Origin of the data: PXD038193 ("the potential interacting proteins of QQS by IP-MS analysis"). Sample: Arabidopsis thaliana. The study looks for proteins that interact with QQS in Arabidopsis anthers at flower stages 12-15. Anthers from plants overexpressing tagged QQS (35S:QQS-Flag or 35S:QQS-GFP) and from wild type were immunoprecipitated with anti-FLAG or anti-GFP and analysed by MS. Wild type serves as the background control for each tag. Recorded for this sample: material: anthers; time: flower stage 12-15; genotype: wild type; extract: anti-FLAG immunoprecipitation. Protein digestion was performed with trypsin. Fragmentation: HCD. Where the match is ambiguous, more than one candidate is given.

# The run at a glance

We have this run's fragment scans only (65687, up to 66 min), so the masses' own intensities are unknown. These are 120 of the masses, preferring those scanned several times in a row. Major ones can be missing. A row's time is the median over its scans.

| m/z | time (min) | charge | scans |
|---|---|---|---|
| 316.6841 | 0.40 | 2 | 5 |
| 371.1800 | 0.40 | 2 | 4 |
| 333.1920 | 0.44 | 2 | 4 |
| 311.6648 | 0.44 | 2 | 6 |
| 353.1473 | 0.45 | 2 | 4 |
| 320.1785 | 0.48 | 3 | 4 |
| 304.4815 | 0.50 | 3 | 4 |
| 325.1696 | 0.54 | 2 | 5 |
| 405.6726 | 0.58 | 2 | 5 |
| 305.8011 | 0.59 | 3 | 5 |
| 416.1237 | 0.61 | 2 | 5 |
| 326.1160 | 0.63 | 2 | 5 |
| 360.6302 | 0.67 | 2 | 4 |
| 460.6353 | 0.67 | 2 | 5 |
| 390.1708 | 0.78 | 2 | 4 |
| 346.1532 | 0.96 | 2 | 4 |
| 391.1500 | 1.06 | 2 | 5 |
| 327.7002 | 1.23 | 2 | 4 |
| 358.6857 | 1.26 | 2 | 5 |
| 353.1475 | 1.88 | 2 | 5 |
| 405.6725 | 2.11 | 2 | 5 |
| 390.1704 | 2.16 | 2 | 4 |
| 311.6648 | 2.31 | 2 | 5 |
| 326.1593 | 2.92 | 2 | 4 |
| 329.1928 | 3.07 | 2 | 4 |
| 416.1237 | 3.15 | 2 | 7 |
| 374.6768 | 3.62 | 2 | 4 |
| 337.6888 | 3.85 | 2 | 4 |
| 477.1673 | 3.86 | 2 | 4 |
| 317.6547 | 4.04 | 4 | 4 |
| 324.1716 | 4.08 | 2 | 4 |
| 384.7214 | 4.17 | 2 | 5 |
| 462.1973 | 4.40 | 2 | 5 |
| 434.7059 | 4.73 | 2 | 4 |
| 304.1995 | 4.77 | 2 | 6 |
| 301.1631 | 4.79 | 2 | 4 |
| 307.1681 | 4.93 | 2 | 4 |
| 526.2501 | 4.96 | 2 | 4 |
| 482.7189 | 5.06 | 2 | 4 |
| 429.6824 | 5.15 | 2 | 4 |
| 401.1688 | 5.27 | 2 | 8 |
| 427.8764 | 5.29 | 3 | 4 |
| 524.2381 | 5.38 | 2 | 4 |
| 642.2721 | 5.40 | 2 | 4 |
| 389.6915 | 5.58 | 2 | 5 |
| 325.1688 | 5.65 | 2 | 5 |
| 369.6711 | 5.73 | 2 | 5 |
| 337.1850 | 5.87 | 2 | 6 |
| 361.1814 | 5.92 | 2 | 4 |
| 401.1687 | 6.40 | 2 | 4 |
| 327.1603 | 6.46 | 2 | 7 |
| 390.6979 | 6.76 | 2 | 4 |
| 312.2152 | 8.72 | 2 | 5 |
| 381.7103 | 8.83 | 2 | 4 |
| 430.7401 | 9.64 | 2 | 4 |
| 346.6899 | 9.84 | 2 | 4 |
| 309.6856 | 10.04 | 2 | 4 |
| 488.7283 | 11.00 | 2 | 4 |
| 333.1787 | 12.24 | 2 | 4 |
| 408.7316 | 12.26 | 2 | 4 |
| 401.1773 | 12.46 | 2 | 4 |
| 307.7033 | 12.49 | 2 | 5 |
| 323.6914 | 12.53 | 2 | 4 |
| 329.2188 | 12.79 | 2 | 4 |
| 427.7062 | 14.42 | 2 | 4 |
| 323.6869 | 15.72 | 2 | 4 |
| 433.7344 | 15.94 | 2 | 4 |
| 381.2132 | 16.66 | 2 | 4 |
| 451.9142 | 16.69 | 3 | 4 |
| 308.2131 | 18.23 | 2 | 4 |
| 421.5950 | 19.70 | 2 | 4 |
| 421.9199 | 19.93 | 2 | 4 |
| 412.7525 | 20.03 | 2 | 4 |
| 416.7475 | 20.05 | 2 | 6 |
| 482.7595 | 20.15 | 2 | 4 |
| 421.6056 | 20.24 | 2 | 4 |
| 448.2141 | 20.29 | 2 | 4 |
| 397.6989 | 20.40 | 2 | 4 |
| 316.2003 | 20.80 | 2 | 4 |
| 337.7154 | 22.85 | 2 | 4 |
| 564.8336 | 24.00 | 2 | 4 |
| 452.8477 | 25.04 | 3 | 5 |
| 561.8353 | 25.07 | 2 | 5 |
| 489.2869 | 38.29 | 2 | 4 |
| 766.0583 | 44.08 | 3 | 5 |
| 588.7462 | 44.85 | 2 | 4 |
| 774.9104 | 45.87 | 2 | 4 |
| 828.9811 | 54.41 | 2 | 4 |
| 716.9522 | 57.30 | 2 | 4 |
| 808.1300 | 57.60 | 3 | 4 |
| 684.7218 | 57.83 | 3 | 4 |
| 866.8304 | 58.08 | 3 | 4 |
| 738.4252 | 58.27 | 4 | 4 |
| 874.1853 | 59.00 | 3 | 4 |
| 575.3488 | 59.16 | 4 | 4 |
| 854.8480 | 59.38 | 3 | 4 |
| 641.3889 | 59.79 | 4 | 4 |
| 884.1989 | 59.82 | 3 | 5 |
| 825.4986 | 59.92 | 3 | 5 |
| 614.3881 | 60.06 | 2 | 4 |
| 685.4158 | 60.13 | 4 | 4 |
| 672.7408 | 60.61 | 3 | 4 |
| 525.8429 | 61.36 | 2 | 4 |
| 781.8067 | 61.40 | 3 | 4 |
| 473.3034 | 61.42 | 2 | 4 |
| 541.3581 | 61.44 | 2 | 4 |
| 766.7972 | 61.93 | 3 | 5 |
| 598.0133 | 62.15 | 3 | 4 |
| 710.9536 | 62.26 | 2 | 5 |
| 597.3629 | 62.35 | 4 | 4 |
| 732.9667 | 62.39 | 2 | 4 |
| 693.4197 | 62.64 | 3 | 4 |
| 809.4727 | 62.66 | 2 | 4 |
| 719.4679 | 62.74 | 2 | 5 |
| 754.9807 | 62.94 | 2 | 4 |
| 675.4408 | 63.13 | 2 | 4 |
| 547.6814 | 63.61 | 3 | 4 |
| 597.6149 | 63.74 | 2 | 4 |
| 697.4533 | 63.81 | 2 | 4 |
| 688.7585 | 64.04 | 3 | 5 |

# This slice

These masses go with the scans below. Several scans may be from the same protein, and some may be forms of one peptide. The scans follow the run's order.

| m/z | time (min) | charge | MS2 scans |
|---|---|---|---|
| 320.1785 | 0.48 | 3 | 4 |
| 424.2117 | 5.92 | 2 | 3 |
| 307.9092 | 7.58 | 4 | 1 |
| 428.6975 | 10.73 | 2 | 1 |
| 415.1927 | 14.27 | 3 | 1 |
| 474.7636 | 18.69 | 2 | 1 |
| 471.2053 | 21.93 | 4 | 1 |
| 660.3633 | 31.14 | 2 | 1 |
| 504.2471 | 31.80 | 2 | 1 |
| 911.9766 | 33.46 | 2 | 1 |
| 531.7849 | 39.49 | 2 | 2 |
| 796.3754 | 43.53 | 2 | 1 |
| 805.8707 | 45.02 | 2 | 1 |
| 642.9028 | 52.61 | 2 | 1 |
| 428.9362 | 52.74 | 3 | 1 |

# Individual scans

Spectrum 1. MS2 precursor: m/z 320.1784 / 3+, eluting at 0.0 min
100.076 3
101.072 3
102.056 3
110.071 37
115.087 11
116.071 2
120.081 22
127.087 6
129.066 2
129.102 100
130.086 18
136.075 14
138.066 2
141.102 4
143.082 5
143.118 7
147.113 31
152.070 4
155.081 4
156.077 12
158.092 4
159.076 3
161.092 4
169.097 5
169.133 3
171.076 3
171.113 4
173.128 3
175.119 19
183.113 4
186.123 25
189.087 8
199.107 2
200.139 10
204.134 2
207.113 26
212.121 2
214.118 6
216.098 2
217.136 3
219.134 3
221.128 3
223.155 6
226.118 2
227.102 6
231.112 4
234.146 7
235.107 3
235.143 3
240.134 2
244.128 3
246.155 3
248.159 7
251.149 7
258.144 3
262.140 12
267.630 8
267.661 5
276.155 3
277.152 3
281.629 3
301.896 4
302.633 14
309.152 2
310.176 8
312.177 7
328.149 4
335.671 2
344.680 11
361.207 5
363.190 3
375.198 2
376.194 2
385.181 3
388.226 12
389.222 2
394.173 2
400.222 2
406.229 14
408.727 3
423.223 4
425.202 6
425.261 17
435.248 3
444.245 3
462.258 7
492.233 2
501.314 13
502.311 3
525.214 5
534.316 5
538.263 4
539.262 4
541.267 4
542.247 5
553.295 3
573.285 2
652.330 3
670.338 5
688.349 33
Interpretation: none found

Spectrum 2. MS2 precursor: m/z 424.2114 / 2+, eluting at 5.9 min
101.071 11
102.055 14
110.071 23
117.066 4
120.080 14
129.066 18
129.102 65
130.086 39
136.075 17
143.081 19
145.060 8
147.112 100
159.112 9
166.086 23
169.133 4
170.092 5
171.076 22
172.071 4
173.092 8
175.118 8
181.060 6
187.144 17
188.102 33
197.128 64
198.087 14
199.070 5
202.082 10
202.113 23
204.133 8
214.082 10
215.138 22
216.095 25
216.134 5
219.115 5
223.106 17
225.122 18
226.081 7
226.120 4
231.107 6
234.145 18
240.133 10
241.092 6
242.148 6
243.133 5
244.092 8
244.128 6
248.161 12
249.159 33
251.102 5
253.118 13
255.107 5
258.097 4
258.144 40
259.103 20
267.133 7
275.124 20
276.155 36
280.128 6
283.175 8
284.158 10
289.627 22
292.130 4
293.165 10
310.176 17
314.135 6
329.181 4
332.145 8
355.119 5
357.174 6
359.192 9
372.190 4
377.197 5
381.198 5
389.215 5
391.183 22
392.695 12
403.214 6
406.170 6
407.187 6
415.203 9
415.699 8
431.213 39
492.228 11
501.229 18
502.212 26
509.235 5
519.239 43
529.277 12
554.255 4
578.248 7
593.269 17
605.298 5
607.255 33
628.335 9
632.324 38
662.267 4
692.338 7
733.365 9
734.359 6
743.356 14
Interpretation: NTIQDEK - 99%
Marked peaks: imm. Q = 101.071 | imm. E = 102.055 | y(1)-H2O = 129.102 | y(1)-NH3 = 130.086 | y(1) = 147.112 | a(2) = 188.102 | b(2)-H2O = 198.087 | b(2)-NH3 = 199.070 | b(2) = 216.095 | y(2)-H2O = 258.144 | y(2) = 276.155 | b(3) = 329.181 | internal IQD = 357.174 | y(3) = 391.183 | parent-H2O++ = 415.203 | parent-NH3++ = 415.699 | y(4)-H2O = 501.229 | y(4)-NH3 = 502.212 | y(4) = 519.239 | b(5)-H2O = 554.255 | y(5) = 632.324 | y(6) = 733.365

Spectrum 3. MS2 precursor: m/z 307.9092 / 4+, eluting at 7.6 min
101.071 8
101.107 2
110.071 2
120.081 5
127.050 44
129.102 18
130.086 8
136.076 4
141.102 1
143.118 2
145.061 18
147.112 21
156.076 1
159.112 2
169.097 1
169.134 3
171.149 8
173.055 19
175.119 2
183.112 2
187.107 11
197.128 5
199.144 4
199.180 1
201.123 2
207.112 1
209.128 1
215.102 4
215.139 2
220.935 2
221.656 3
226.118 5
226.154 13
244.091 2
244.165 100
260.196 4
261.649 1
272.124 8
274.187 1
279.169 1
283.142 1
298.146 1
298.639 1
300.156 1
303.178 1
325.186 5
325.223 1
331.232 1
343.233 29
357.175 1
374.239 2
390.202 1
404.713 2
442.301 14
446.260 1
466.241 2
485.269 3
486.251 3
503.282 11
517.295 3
Interpretation: SVAYNEHRPR - 90%
Marked peaks: imm. H = 110.071 | imm. Y = 136.076 | a(2) = 159.112 | b(2)-H2O = 169.097 | y(1) = 175.119 | b(2) = 187.107 | y(6)++ = 404.713 | y(7)++ = 486.251

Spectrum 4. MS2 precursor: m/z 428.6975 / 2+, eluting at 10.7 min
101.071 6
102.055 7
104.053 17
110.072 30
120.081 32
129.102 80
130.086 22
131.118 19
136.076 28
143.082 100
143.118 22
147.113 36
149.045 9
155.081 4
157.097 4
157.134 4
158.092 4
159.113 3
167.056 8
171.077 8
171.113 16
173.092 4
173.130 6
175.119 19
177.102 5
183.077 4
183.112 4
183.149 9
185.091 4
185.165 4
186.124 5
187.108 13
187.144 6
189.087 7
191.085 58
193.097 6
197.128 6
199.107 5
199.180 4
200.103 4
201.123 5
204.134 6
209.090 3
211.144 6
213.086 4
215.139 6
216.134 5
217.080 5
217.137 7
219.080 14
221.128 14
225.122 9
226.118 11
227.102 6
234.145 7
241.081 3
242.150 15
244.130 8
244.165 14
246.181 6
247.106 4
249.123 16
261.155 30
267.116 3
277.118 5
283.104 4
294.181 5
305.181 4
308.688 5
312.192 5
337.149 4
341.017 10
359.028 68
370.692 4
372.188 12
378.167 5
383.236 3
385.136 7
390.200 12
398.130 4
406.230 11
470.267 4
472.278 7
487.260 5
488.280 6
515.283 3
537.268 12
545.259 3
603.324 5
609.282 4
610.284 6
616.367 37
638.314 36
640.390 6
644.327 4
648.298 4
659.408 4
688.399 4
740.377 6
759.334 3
Interpretation: SMTFENK - 98%
Marked peaks: imm. E = 102.055 | imm. M = 104.053 | imm. F = 120.081 | y(1)-H2O = 129.102 | y(1)-NH3 = 130.086 | y(1) = 147.113 | a(2) = 191.085 | b(2) = 219.080 | y(2)-NH3 = 244.130 | y(2) = 261.155 | y(3)-H2O = 372.188 | internal TFE = 378.167 | y(3) = 390.200 | y(4) = 537.268 | y(5) = 638.314

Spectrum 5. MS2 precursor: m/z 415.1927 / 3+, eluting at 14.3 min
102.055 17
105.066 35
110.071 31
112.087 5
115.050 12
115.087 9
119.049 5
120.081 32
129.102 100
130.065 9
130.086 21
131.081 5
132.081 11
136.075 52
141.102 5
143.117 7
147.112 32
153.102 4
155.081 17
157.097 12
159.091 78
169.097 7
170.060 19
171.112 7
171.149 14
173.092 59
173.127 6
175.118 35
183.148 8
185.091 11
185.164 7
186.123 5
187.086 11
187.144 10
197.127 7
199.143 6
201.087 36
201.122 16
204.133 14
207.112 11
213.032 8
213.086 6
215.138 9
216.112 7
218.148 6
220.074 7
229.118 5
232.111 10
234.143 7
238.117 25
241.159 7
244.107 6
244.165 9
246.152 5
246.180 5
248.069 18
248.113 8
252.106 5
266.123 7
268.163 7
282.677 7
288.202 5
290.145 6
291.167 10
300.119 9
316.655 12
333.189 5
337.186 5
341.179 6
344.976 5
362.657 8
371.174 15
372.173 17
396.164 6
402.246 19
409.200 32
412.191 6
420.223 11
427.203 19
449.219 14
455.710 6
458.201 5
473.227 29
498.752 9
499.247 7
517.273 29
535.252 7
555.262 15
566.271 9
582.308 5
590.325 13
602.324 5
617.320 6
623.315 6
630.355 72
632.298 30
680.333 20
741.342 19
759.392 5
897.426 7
Interpretation: SC(+57.02)VGVWQHDR - 95%
Marked peaks: imm. H = 110.071 | imm. R-NH3 = 112.087 | imm. W = 159.091 | y(1) = 175.118 | a(2) = 220.074 | b(2) = 248.069 | y(2) = 290.145 | y(5)-NH3++ = 362.657 | y(5)++ = 371.174 | y(6)-NH3++ = 412.191 | y(3) = 427.203 | y(7)++ = 449.219 | y(8)++ = 498.752 | y(4) = 555.262 | y(5) = 741.342 | y(7) = 897.426

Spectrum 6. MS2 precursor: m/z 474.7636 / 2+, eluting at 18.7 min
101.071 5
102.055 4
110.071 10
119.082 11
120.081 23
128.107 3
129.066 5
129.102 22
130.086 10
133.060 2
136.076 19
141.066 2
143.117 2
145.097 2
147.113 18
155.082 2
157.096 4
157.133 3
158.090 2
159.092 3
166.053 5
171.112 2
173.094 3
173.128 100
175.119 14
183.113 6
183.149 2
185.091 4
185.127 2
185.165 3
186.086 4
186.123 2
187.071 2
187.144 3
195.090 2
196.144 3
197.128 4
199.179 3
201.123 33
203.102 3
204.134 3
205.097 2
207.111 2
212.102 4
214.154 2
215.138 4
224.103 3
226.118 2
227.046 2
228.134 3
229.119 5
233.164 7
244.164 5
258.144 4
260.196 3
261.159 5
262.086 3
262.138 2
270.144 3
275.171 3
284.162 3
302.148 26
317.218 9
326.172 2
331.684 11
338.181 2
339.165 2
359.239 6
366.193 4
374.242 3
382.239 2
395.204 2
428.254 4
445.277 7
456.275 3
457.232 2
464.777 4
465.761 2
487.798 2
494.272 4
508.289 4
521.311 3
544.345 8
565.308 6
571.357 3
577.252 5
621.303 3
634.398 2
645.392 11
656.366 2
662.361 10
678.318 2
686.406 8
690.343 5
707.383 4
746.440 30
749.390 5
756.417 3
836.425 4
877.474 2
Interpretation: QGLEFVQK - 75% or another sequence or form - 25%
Marked peaks: a(1) = 101.071 | imm. E = 102.055 | imm. F = 120.081 | y(1)-H2O = 129.102 | y(1)-NH3 = 130.086 | y(1) = 147.113 | a(2) = 158.090 | b(2) = 186.086 | y(2)-NH3 = 258.144 | y(4)++ = 261.159 | y(2) = 275.171 | y(3) = 374.242 | parent-H2O++ = 465.761 | y(4) = 521.311

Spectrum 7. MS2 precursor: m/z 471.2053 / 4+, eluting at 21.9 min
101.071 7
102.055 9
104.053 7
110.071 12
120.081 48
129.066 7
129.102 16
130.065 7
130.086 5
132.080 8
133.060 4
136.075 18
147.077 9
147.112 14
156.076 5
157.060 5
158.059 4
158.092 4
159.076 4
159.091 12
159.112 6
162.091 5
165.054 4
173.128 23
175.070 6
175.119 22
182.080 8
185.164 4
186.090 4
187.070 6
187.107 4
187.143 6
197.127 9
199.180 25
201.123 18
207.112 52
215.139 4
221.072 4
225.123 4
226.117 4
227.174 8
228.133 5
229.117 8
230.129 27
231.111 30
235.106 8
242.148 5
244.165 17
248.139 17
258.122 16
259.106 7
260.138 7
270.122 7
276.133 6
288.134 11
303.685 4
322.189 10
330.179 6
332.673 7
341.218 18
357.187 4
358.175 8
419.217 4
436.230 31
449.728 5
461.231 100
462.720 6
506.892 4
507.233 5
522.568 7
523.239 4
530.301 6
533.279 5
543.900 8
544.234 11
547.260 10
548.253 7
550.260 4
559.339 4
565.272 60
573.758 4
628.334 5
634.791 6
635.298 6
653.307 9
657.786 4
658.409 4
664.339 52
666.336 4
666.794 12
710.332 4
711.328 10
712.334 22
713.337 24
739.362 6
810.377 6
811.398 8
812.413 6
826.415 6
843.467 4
Interpretation: SFEWGEDKESHDM(+15.99)LR - 90%
Marked peaks: imm. E = 102.055 | imm. M = 104.053 | imm. H = 110.071 | imm. F = 120.081 | y(1)-NH3 = 158.092 | imm. W = 159.091 | y(1) = 175.119 | a(2) = 207.112 | b(2) = 235.106 | y(12)+++ = 506.892 | y(4) = 550.260 | y(9)++ = 573.758 | y(11)-CH4SO++ = 634.791 | y(11)-CH4SO++ isotope = 635.298 | y(11)-H2O++ = 657.786 | y(11)++ = 666.794

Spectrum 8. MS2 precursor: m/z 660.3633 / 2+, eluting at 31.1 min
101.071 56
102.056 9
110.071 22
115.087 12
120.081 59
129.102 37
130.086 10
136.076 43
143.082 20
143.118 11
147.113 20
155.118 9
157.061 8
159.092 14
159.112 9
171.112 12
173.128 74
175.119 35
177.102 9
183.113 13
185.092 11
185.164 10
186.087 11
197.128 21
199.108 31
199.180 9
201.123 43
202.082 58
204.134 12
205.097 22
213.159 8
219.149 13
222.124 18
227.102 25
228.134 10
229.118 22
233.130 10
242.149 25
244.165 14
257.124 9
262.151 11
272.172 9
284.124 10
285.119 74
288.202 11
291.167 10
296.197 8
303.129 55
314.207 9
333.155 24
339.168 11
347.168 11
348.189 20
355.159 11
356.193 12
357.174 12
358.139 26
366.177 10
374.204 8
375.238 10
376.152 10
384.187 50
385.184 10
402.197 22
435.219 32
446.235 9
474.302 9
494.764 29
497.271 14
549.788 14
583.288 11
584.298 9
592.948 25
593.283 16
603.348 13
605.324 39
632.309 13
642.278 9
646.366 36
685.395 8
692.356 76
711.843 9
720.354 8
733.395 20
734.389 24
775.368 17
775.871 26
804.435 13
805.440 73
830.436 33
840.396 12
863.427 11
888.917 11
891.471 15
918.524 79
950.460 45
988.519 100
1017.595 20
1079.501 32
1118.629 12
Interpretation: SNTVLLSGLSGSGK - 99%
Marked peaks: y(1)-H2O = 129.102 | y(1)-NH3 = 130.086 | y(1) = 147.113 | b(2) = 202.082 | y(2) = 204.134 | b(3)-H2O = 285.119 | y(3) = 291.167 | internal TVL-H2O = 296.197 | b(3) = 303.129 | internal TVL = 314.207 | y(4) = 348.189 | a(4) = 374.204 | b(4)-H2O = 384.187 | b(4) = 402.197 | y(5) = 435.219 | b(5)-H2O = 497.271 | y(7) = 605.324 | y(8) = 692.356 | y(9) = 805.440 | y(10) = 918.524 | y(11) = 1017.595

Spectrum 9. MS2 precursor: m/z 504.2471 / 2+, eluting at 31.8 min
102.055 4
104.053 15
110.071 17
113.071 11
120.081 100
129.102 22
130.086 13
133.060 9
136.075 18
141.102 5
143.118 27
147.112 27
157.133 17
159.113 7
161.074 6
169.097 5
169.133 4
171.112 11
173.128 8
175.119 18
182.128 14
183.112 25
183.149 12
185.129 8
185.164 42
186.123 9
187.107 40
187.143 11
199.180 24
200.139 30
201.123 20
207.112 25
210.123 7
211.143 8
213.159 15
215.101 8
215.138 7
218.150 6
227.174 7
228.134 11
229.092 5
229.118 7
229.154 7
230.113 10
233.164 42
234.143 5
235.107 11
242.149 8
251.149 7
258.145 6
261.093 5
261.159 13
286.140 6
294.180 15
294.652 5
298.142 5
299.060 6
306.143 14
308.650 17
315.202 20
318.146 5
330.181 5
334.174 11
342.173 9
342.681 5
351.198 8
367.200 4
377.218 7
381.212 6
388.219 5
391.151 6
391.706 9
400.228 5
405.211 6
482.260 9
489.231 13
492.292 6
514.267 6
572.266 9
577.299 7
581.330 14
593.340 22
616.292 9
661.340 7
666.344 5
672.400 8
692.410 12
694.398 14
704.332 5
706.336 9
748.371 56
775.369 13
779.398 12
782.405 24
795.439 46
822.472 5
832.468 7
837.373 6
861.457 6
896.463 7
Interpretation: GLMEFDPAK - 98%
Marked peaks: imm. E = 102.055 | imm. M = 104.053 | imm. F = 120.081 | y(1)-H2O = 129.102 | y(1)-NH3 = 130.086 | a(2) = 143.118 | y(1) = 147.112 | b(2) = 171.112 | y(2)-H2O = 200.139 | y(2)-NH3 = 201.123 | y(2) = 218.150 | y(3) = 315.202 | y(5) = 577.299 | y(6) = 706.336 | y(7) = 837.373

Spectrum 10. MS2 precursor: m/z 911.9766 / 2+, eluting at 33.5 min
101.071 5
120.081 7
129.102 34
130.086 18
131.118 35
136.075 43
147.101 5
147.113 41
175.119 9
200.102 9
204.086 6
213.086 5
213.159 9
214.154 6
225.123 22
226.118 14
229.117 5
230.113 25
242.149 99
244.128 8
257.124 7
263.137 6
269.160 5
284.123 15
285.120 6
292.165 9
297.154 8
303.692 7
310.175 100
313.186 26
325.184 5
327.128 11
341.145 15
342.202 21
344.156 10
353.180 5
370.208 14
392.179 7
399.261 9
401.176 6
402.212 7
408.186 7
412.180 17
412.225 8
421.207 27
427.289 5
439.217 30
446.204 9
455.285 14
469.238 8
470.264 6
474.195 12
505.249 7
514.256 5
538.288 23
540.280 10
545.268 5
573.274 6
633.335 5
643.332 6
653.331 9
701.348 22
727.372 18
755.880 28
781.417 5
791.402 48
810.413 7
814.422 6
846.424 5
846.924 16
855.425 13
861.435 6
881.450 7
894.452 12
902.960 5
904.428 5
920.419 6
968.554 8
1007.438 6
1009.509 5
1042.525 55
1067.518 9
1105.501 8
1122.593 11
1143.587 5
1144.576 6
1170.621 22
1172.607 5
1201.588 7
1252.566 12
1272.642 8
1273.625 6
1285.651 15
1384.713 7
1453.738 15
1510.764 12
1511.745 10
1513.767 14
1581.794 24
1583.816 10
Interpretation: IQAGPADKPMIYVEYK - 99%
Marked peaks: imm. Q = 101.071 | y(1)-H2O = 129.102 | y(1)-NH3 = 130.086 | imm. Y = 136.075 | y(1) = 147.113 | internal QA = 200.102 | a(2) = 214.154 | b(2)-NH3 = 225.123 | internal AGP = 226.118 | internal VE = 229.117 | b(2) = 242.149 | internal DK = 244.128 | internal QAG = 257.124 | internal YV = 263.137 | internal PAD = 284.123 | y(2)-H2O = 292.165 | internal AGPA = 297.154 | y(2) = 310.175 | b(3) = 313.186 | internal GPAD = 341.145 | b(4)-NH3 = 353.180 | b(4) = 370.208 | internal YVE = 392.179 | y(3)-H2O = 421.207 | y(3) = 439.217 | internal PMIY = 505.249 | b(12)++ = 643.332 | y(5) = 701.348 | y(12)++ = 727.372 | y(13)++ = 755.880 | b(8) = 781.417 | y(14)++ = 791.402 | y(15)-H2O++ = 846.424 | y(15)-NH3++ = 846.924 | y(15)++ = 855.425 | parent-H2O++ = 902.960 | b(10) = 1009.509 | y(8) = 1042.525 | b(11) = 1122.593 | y(9) = 1170.621 | b(12) = 1285.651 | b(13) = 1384.713 | y(12) = 1453.738 | y(13) = 1510.764 | b(14) = 1513.767 | y(14) = 1581.794

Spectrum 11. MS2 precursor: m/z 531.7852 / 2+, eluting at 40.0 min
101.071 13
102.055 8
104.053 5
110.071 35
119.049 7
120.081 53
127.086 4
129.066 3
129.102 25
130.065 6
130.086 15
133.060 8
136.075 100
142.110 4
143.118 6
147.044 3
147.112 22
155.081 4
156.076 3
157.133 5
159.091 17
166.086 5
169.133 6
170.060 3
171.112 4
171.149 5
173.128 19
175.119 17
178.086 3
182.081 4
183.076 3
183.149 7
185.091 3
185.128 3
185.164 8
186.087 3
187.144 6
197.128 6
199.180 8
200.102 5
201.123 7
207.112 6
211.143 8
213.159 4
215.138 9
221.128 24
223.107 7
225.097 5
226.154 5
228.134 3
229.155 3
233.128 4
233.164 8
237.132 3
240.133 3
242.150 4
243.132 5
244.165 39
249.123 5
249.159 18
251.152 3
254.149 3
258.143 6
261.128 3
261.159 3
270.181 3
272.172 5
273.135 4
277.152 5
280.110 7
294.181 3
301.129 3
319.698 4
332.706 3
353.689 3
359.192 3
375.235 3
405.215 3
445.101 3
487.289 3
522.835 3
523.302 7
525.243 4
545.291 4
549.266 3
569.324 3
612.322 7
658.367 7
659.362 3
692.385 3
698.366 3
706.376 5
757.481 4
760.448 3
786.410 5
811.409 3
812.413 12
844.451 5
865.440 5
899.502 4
Interpretation: YLQWLDPK - 98%
Marked peaks: imm. Q = 101.071 | y(1)-H2O = 129.102 | y(1)-NH3 = 130.086 | imm. Y = 136.075 | y(1) = 147.112 | imm. W = 159.091 | y(2)-H2O = 226.154 | y(2) = 244.165 | a(2) = 249.159 | b(2) = 277.152 | y(3) = 359.192 | b(3) = 405.215 | y(5) = 658.367 | y(6) = 786.410 | y(7) = 899.502

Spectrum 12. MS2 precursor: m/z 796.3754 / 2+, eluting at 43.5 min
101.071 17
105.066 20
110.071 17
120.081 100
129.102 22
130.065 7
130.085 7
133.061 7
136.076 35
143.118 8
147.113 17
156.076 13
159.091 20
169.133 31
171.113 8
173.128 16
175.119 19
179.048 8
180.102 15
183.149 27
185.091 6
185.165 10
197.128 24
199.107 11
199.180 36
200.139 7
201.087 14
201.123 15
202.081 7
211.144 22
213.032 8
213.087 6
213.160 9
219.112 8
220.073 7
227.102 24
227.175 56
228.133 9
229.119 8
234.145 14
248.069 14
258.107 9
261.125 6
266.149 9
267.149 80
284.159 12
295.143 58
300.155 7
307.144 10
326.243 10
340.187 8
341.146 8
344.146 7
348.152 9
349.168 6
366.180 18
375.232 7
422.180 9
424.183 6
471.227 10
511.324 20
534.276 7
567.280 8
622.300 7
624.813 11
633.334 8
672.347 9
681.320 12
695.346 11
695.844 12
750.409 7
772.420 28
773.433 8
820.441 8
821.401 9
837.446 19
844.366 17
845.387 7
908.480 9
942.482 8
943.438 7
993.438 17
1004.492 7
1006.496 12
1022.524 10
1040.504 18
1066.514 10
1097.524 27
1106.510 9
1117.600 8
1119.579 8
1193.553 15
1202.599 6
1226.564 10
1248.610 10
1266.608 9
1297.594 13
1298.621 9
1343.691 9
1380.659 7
Interpretation: LDDPENASFLDSIR - 90%
Marked peaks: imm. F = 120.081 | y(1) = 175.119 | a(2) = 201.123 | b(2) = 229.119 | b(3) = 344.146 | y(3) = 375.232 | y(10)-H2O++ = 567.280 | y(11)++ = 624.813 | y(6) = 750.409 | y(7) = 837.446 | y(8) = 908.480 | y(9) = 1022.524 | y(11) = 1248.610

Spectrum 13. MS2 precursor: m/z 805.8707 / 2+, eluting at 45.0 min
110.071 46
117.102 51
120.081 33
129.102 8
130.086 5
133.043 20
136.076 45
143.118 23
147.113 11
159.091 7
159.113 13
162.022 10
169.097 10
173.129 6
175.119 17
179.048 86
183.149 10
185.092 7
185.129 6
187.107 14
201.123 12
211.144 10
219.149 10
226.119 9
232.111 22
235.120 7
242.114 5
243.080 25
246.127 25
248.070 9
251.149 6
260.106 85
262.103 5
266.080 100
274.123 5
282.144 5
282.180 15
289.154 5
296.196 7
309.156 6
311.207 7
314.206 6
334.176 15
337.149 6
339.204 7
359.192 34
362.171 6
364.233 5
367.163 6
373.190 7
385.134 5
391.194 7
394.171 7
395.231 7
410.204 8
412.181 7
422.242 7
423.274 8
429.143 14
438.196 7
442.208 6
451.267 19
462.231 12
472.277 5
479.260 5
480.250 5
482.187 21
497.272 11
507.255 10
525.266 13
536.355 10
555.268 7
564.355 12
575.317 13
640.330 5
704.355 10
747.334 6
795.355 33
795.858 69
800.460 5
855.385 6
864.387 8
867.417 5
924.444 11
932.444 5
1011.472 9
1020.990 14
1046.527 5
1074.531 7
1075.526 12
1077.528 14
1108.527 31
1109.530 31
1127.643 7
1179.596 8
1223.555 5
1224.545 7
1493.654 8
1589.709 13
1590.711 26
Interpretation: GEGPAIGIDLGTTYSC(+57.02) - 90%
Marked peaks: imm. C(cam) = 133.043 | imm. Y = 136.076 | y(1) = 179.048 | y(2)-H2O = 248.070 | y(2) = 266.080 | b(5)-H2O = 394.171 | b(5) = 412.181 | y(3) = 429.143 | a(6) = 497.272 | b(6)-H2O = 507.255 | b(6) = 525.266

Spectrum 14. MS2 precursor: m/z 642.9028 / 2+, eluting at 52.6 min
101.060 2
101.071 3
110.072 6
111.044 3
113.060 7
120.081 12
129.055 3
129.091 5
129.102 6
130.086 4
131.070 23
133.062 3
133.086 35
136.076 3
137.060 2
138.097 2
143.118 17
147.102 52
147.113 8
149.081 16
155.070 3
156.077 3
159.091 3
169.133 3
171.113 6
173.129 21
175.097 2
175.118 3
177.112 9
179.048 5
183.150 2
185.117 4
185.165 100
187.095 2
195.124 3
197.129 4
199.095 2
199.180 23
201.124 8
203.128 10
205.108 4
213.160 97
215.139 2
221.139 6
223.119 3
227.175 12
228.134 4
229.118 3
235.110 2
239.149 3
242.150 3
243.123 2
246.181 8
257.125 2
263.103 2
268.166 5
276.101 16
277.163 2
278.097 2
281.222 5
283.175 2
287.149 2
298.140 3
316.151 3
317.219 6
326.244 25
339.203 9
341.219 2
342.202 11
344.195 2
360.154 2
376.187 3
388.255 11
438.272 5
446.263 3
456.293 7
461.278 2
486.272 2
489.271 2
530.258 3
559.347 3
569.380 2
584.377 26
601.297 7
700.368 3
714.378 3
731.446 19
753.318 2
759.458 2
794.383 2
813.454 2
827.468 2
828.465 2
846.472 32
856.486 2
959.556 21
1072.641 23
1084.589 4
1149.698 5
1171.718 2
Interpretation: IVLLDFPVAAVK - 99%
Marked peaks: imm. F = 120.081 | y(1)-H2O = 129.102 | y(1)-NH3 = 130.086 | internal VA-CO = 143.118 | y(1) = 147.113 | internal PV-CO = 169.133 | internal VA = 171.113 | a(2) = 185.165 | internal PV = 197.129 | internal LL-CO = 199.180 | internal LD-CO = 201.124 | b(2) = 213.160 | internal LL = 227.175 | internal LD = 229.118 | internal DF-CO = 235.110 | internal VAA = 242.150 | y(2) = 246.181 | internal DF = 263.103 | internal PVA = 268.166 | y(3) = 317.219 | b(3) = 326.244 | internal PVAA = 339.203 | internal VAAV = 341.219 | internal LLD = 342.202 | internal FPV = 344.195 | internal DFP = 360.154 | internal LDF = 376.187 | y(4) = 388.255 | internal PVAAV = 438.272 | internal LLDF = 489.271 | y(6) = 584.377 | y(7) = 731.446 | y(8)-H2O = 828.465 | y(8) = 846.472 | y(9) = 959.556 | y(10) = 1072.641 | y(11) = 1171.718

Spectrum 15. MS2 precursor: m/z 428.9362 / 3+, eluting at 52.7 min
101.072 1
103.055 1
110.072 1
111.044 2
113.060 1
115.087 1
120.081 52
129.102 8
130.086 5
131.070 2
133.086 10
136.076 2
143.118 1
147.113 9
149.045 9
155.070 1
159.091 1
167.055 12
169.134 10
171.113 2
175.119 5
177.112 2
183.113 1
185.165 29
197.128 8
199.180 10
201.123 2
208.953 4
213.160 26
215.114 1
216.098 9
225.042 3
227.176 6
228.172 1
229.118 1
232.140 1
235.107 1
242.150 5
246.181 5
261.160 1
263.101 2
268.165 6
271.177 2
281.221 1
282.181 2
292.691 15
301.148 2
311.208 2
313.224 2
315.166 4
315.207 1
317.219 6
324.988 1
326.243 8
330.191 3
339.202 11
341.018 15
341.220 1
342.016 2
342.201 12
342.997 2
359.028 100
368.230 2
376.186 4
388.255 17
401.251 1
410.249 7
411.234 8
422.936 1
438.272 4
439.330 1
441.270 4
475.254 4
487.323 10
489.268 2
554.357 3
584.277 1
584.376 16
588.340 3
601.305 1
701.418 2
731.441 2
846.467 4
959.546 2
The same neutral mass as scan 14, in a different charge state and at about the same time. The peaks in common include that scan's y(1), y(2), y(3), y(4), y(6), y(7), y(8) and y(9).
Interpretation: IVLLDFPVAAVK - 99%
Marked peaks: imm. F = 120.081 | y(1)-H2O = 129.102 | y(1)-NH3 = 130.086 | y(1) = 147.113 | a(2) = 185.165 | b(2) = 213.160 | y(2)-H2O = 228.172 | internal VAA = 242.150 | y(2) = 246.181 | internal PVA = 268.165 | y(6)++ = 292.691 | y(3) = 317.219 | b(3) = 326.243 | internal PVAA = 339.202 | internal VAAV = 341.220 | internal LLD = 342.201 | internal LDF = 376.186 | y(4) = 388.255 | parent-H2O+++ = 422.936 | internal PVAAV = 438.272 | b(4) = 439.330 | internal VLLD = 441.270 | y(5) = 487.323 | internal LLDF = 489.268 | b(5) = 554.357 | y(6) = 584.376 | b(6) = 701.418 | y(7) = 731.441 | y(8) = 846.467 | y(9) = 959.546

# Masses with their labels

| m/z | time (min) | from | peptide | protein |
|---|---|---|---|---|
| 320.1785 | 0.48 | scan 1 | unknown | - |
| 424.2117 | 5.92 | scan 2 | NTIQDEK | HSP70-1 |
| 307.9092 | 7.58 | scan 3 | SVAYNEHRPR | CLPR3 |
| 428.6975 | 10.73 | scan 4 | SMTFENK | At5g22580 |
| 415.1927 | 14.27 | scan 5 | SC(+57.02)VGVWQHDR | HSP70-1 (or a close relative) |
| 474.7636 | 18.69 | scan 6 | QGLEFVQK (uncertain) | MSF3.15, if the peptide is right |
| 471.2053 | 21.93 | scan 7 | SFEWGEDKESHDM(+15.99)LR | At5g22580 |
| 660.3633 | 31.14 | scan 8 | SNTVLLSGLSGSGK | MSF3.15 |
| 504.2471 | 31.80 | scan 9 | GLMEFDPAK | YAK1 |
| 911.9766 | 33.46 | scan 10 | IQAGPADKPMIYVEYK | HSP70-1 |
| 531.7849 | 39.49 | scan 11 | YLQWLDPK | CLPR3 |
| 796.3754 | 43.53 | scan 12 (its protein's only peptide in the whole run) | LDDPENASFLDSIR | PUX3 (rests on one peptide) |
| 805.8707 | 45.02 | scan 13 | GEGPAIGIDLGTTYSC(+57.02) | HSP70-1 (or a close relative) |
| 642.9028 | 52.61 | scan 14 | IVLLDFPVAAVK | At5g22580 |
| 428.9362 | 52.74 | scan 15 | IVLLDFPVAAVK | At5g22580 |

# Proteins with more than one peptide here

- Scans 2, 5, 10 and 13: 4 peptides of Heat shock 70 kDa protein 1 (HSP70-1, P22953). These scans cover residues 5-28, 97-112 and 557-563 of its 651 residues. 2 of the peptides could also come from a close relative.
- Scans 3 and 11: 2 peptides of ATP-dependent Clp protease proteolytic subunit-related protein 3, chloroplastic (CLPR3, Q8L770). These scans cover residues 107-116 and 152-159 of its 330 residues.
- Scans 4, 7, 14 and 15: 3 peptides of Stress-response A/B barrel domain-containing protein At5g22580 (At5g22580, Q9FK81). These scans cover residues 39-53, 61-67 and 93-104 of its 111 residues.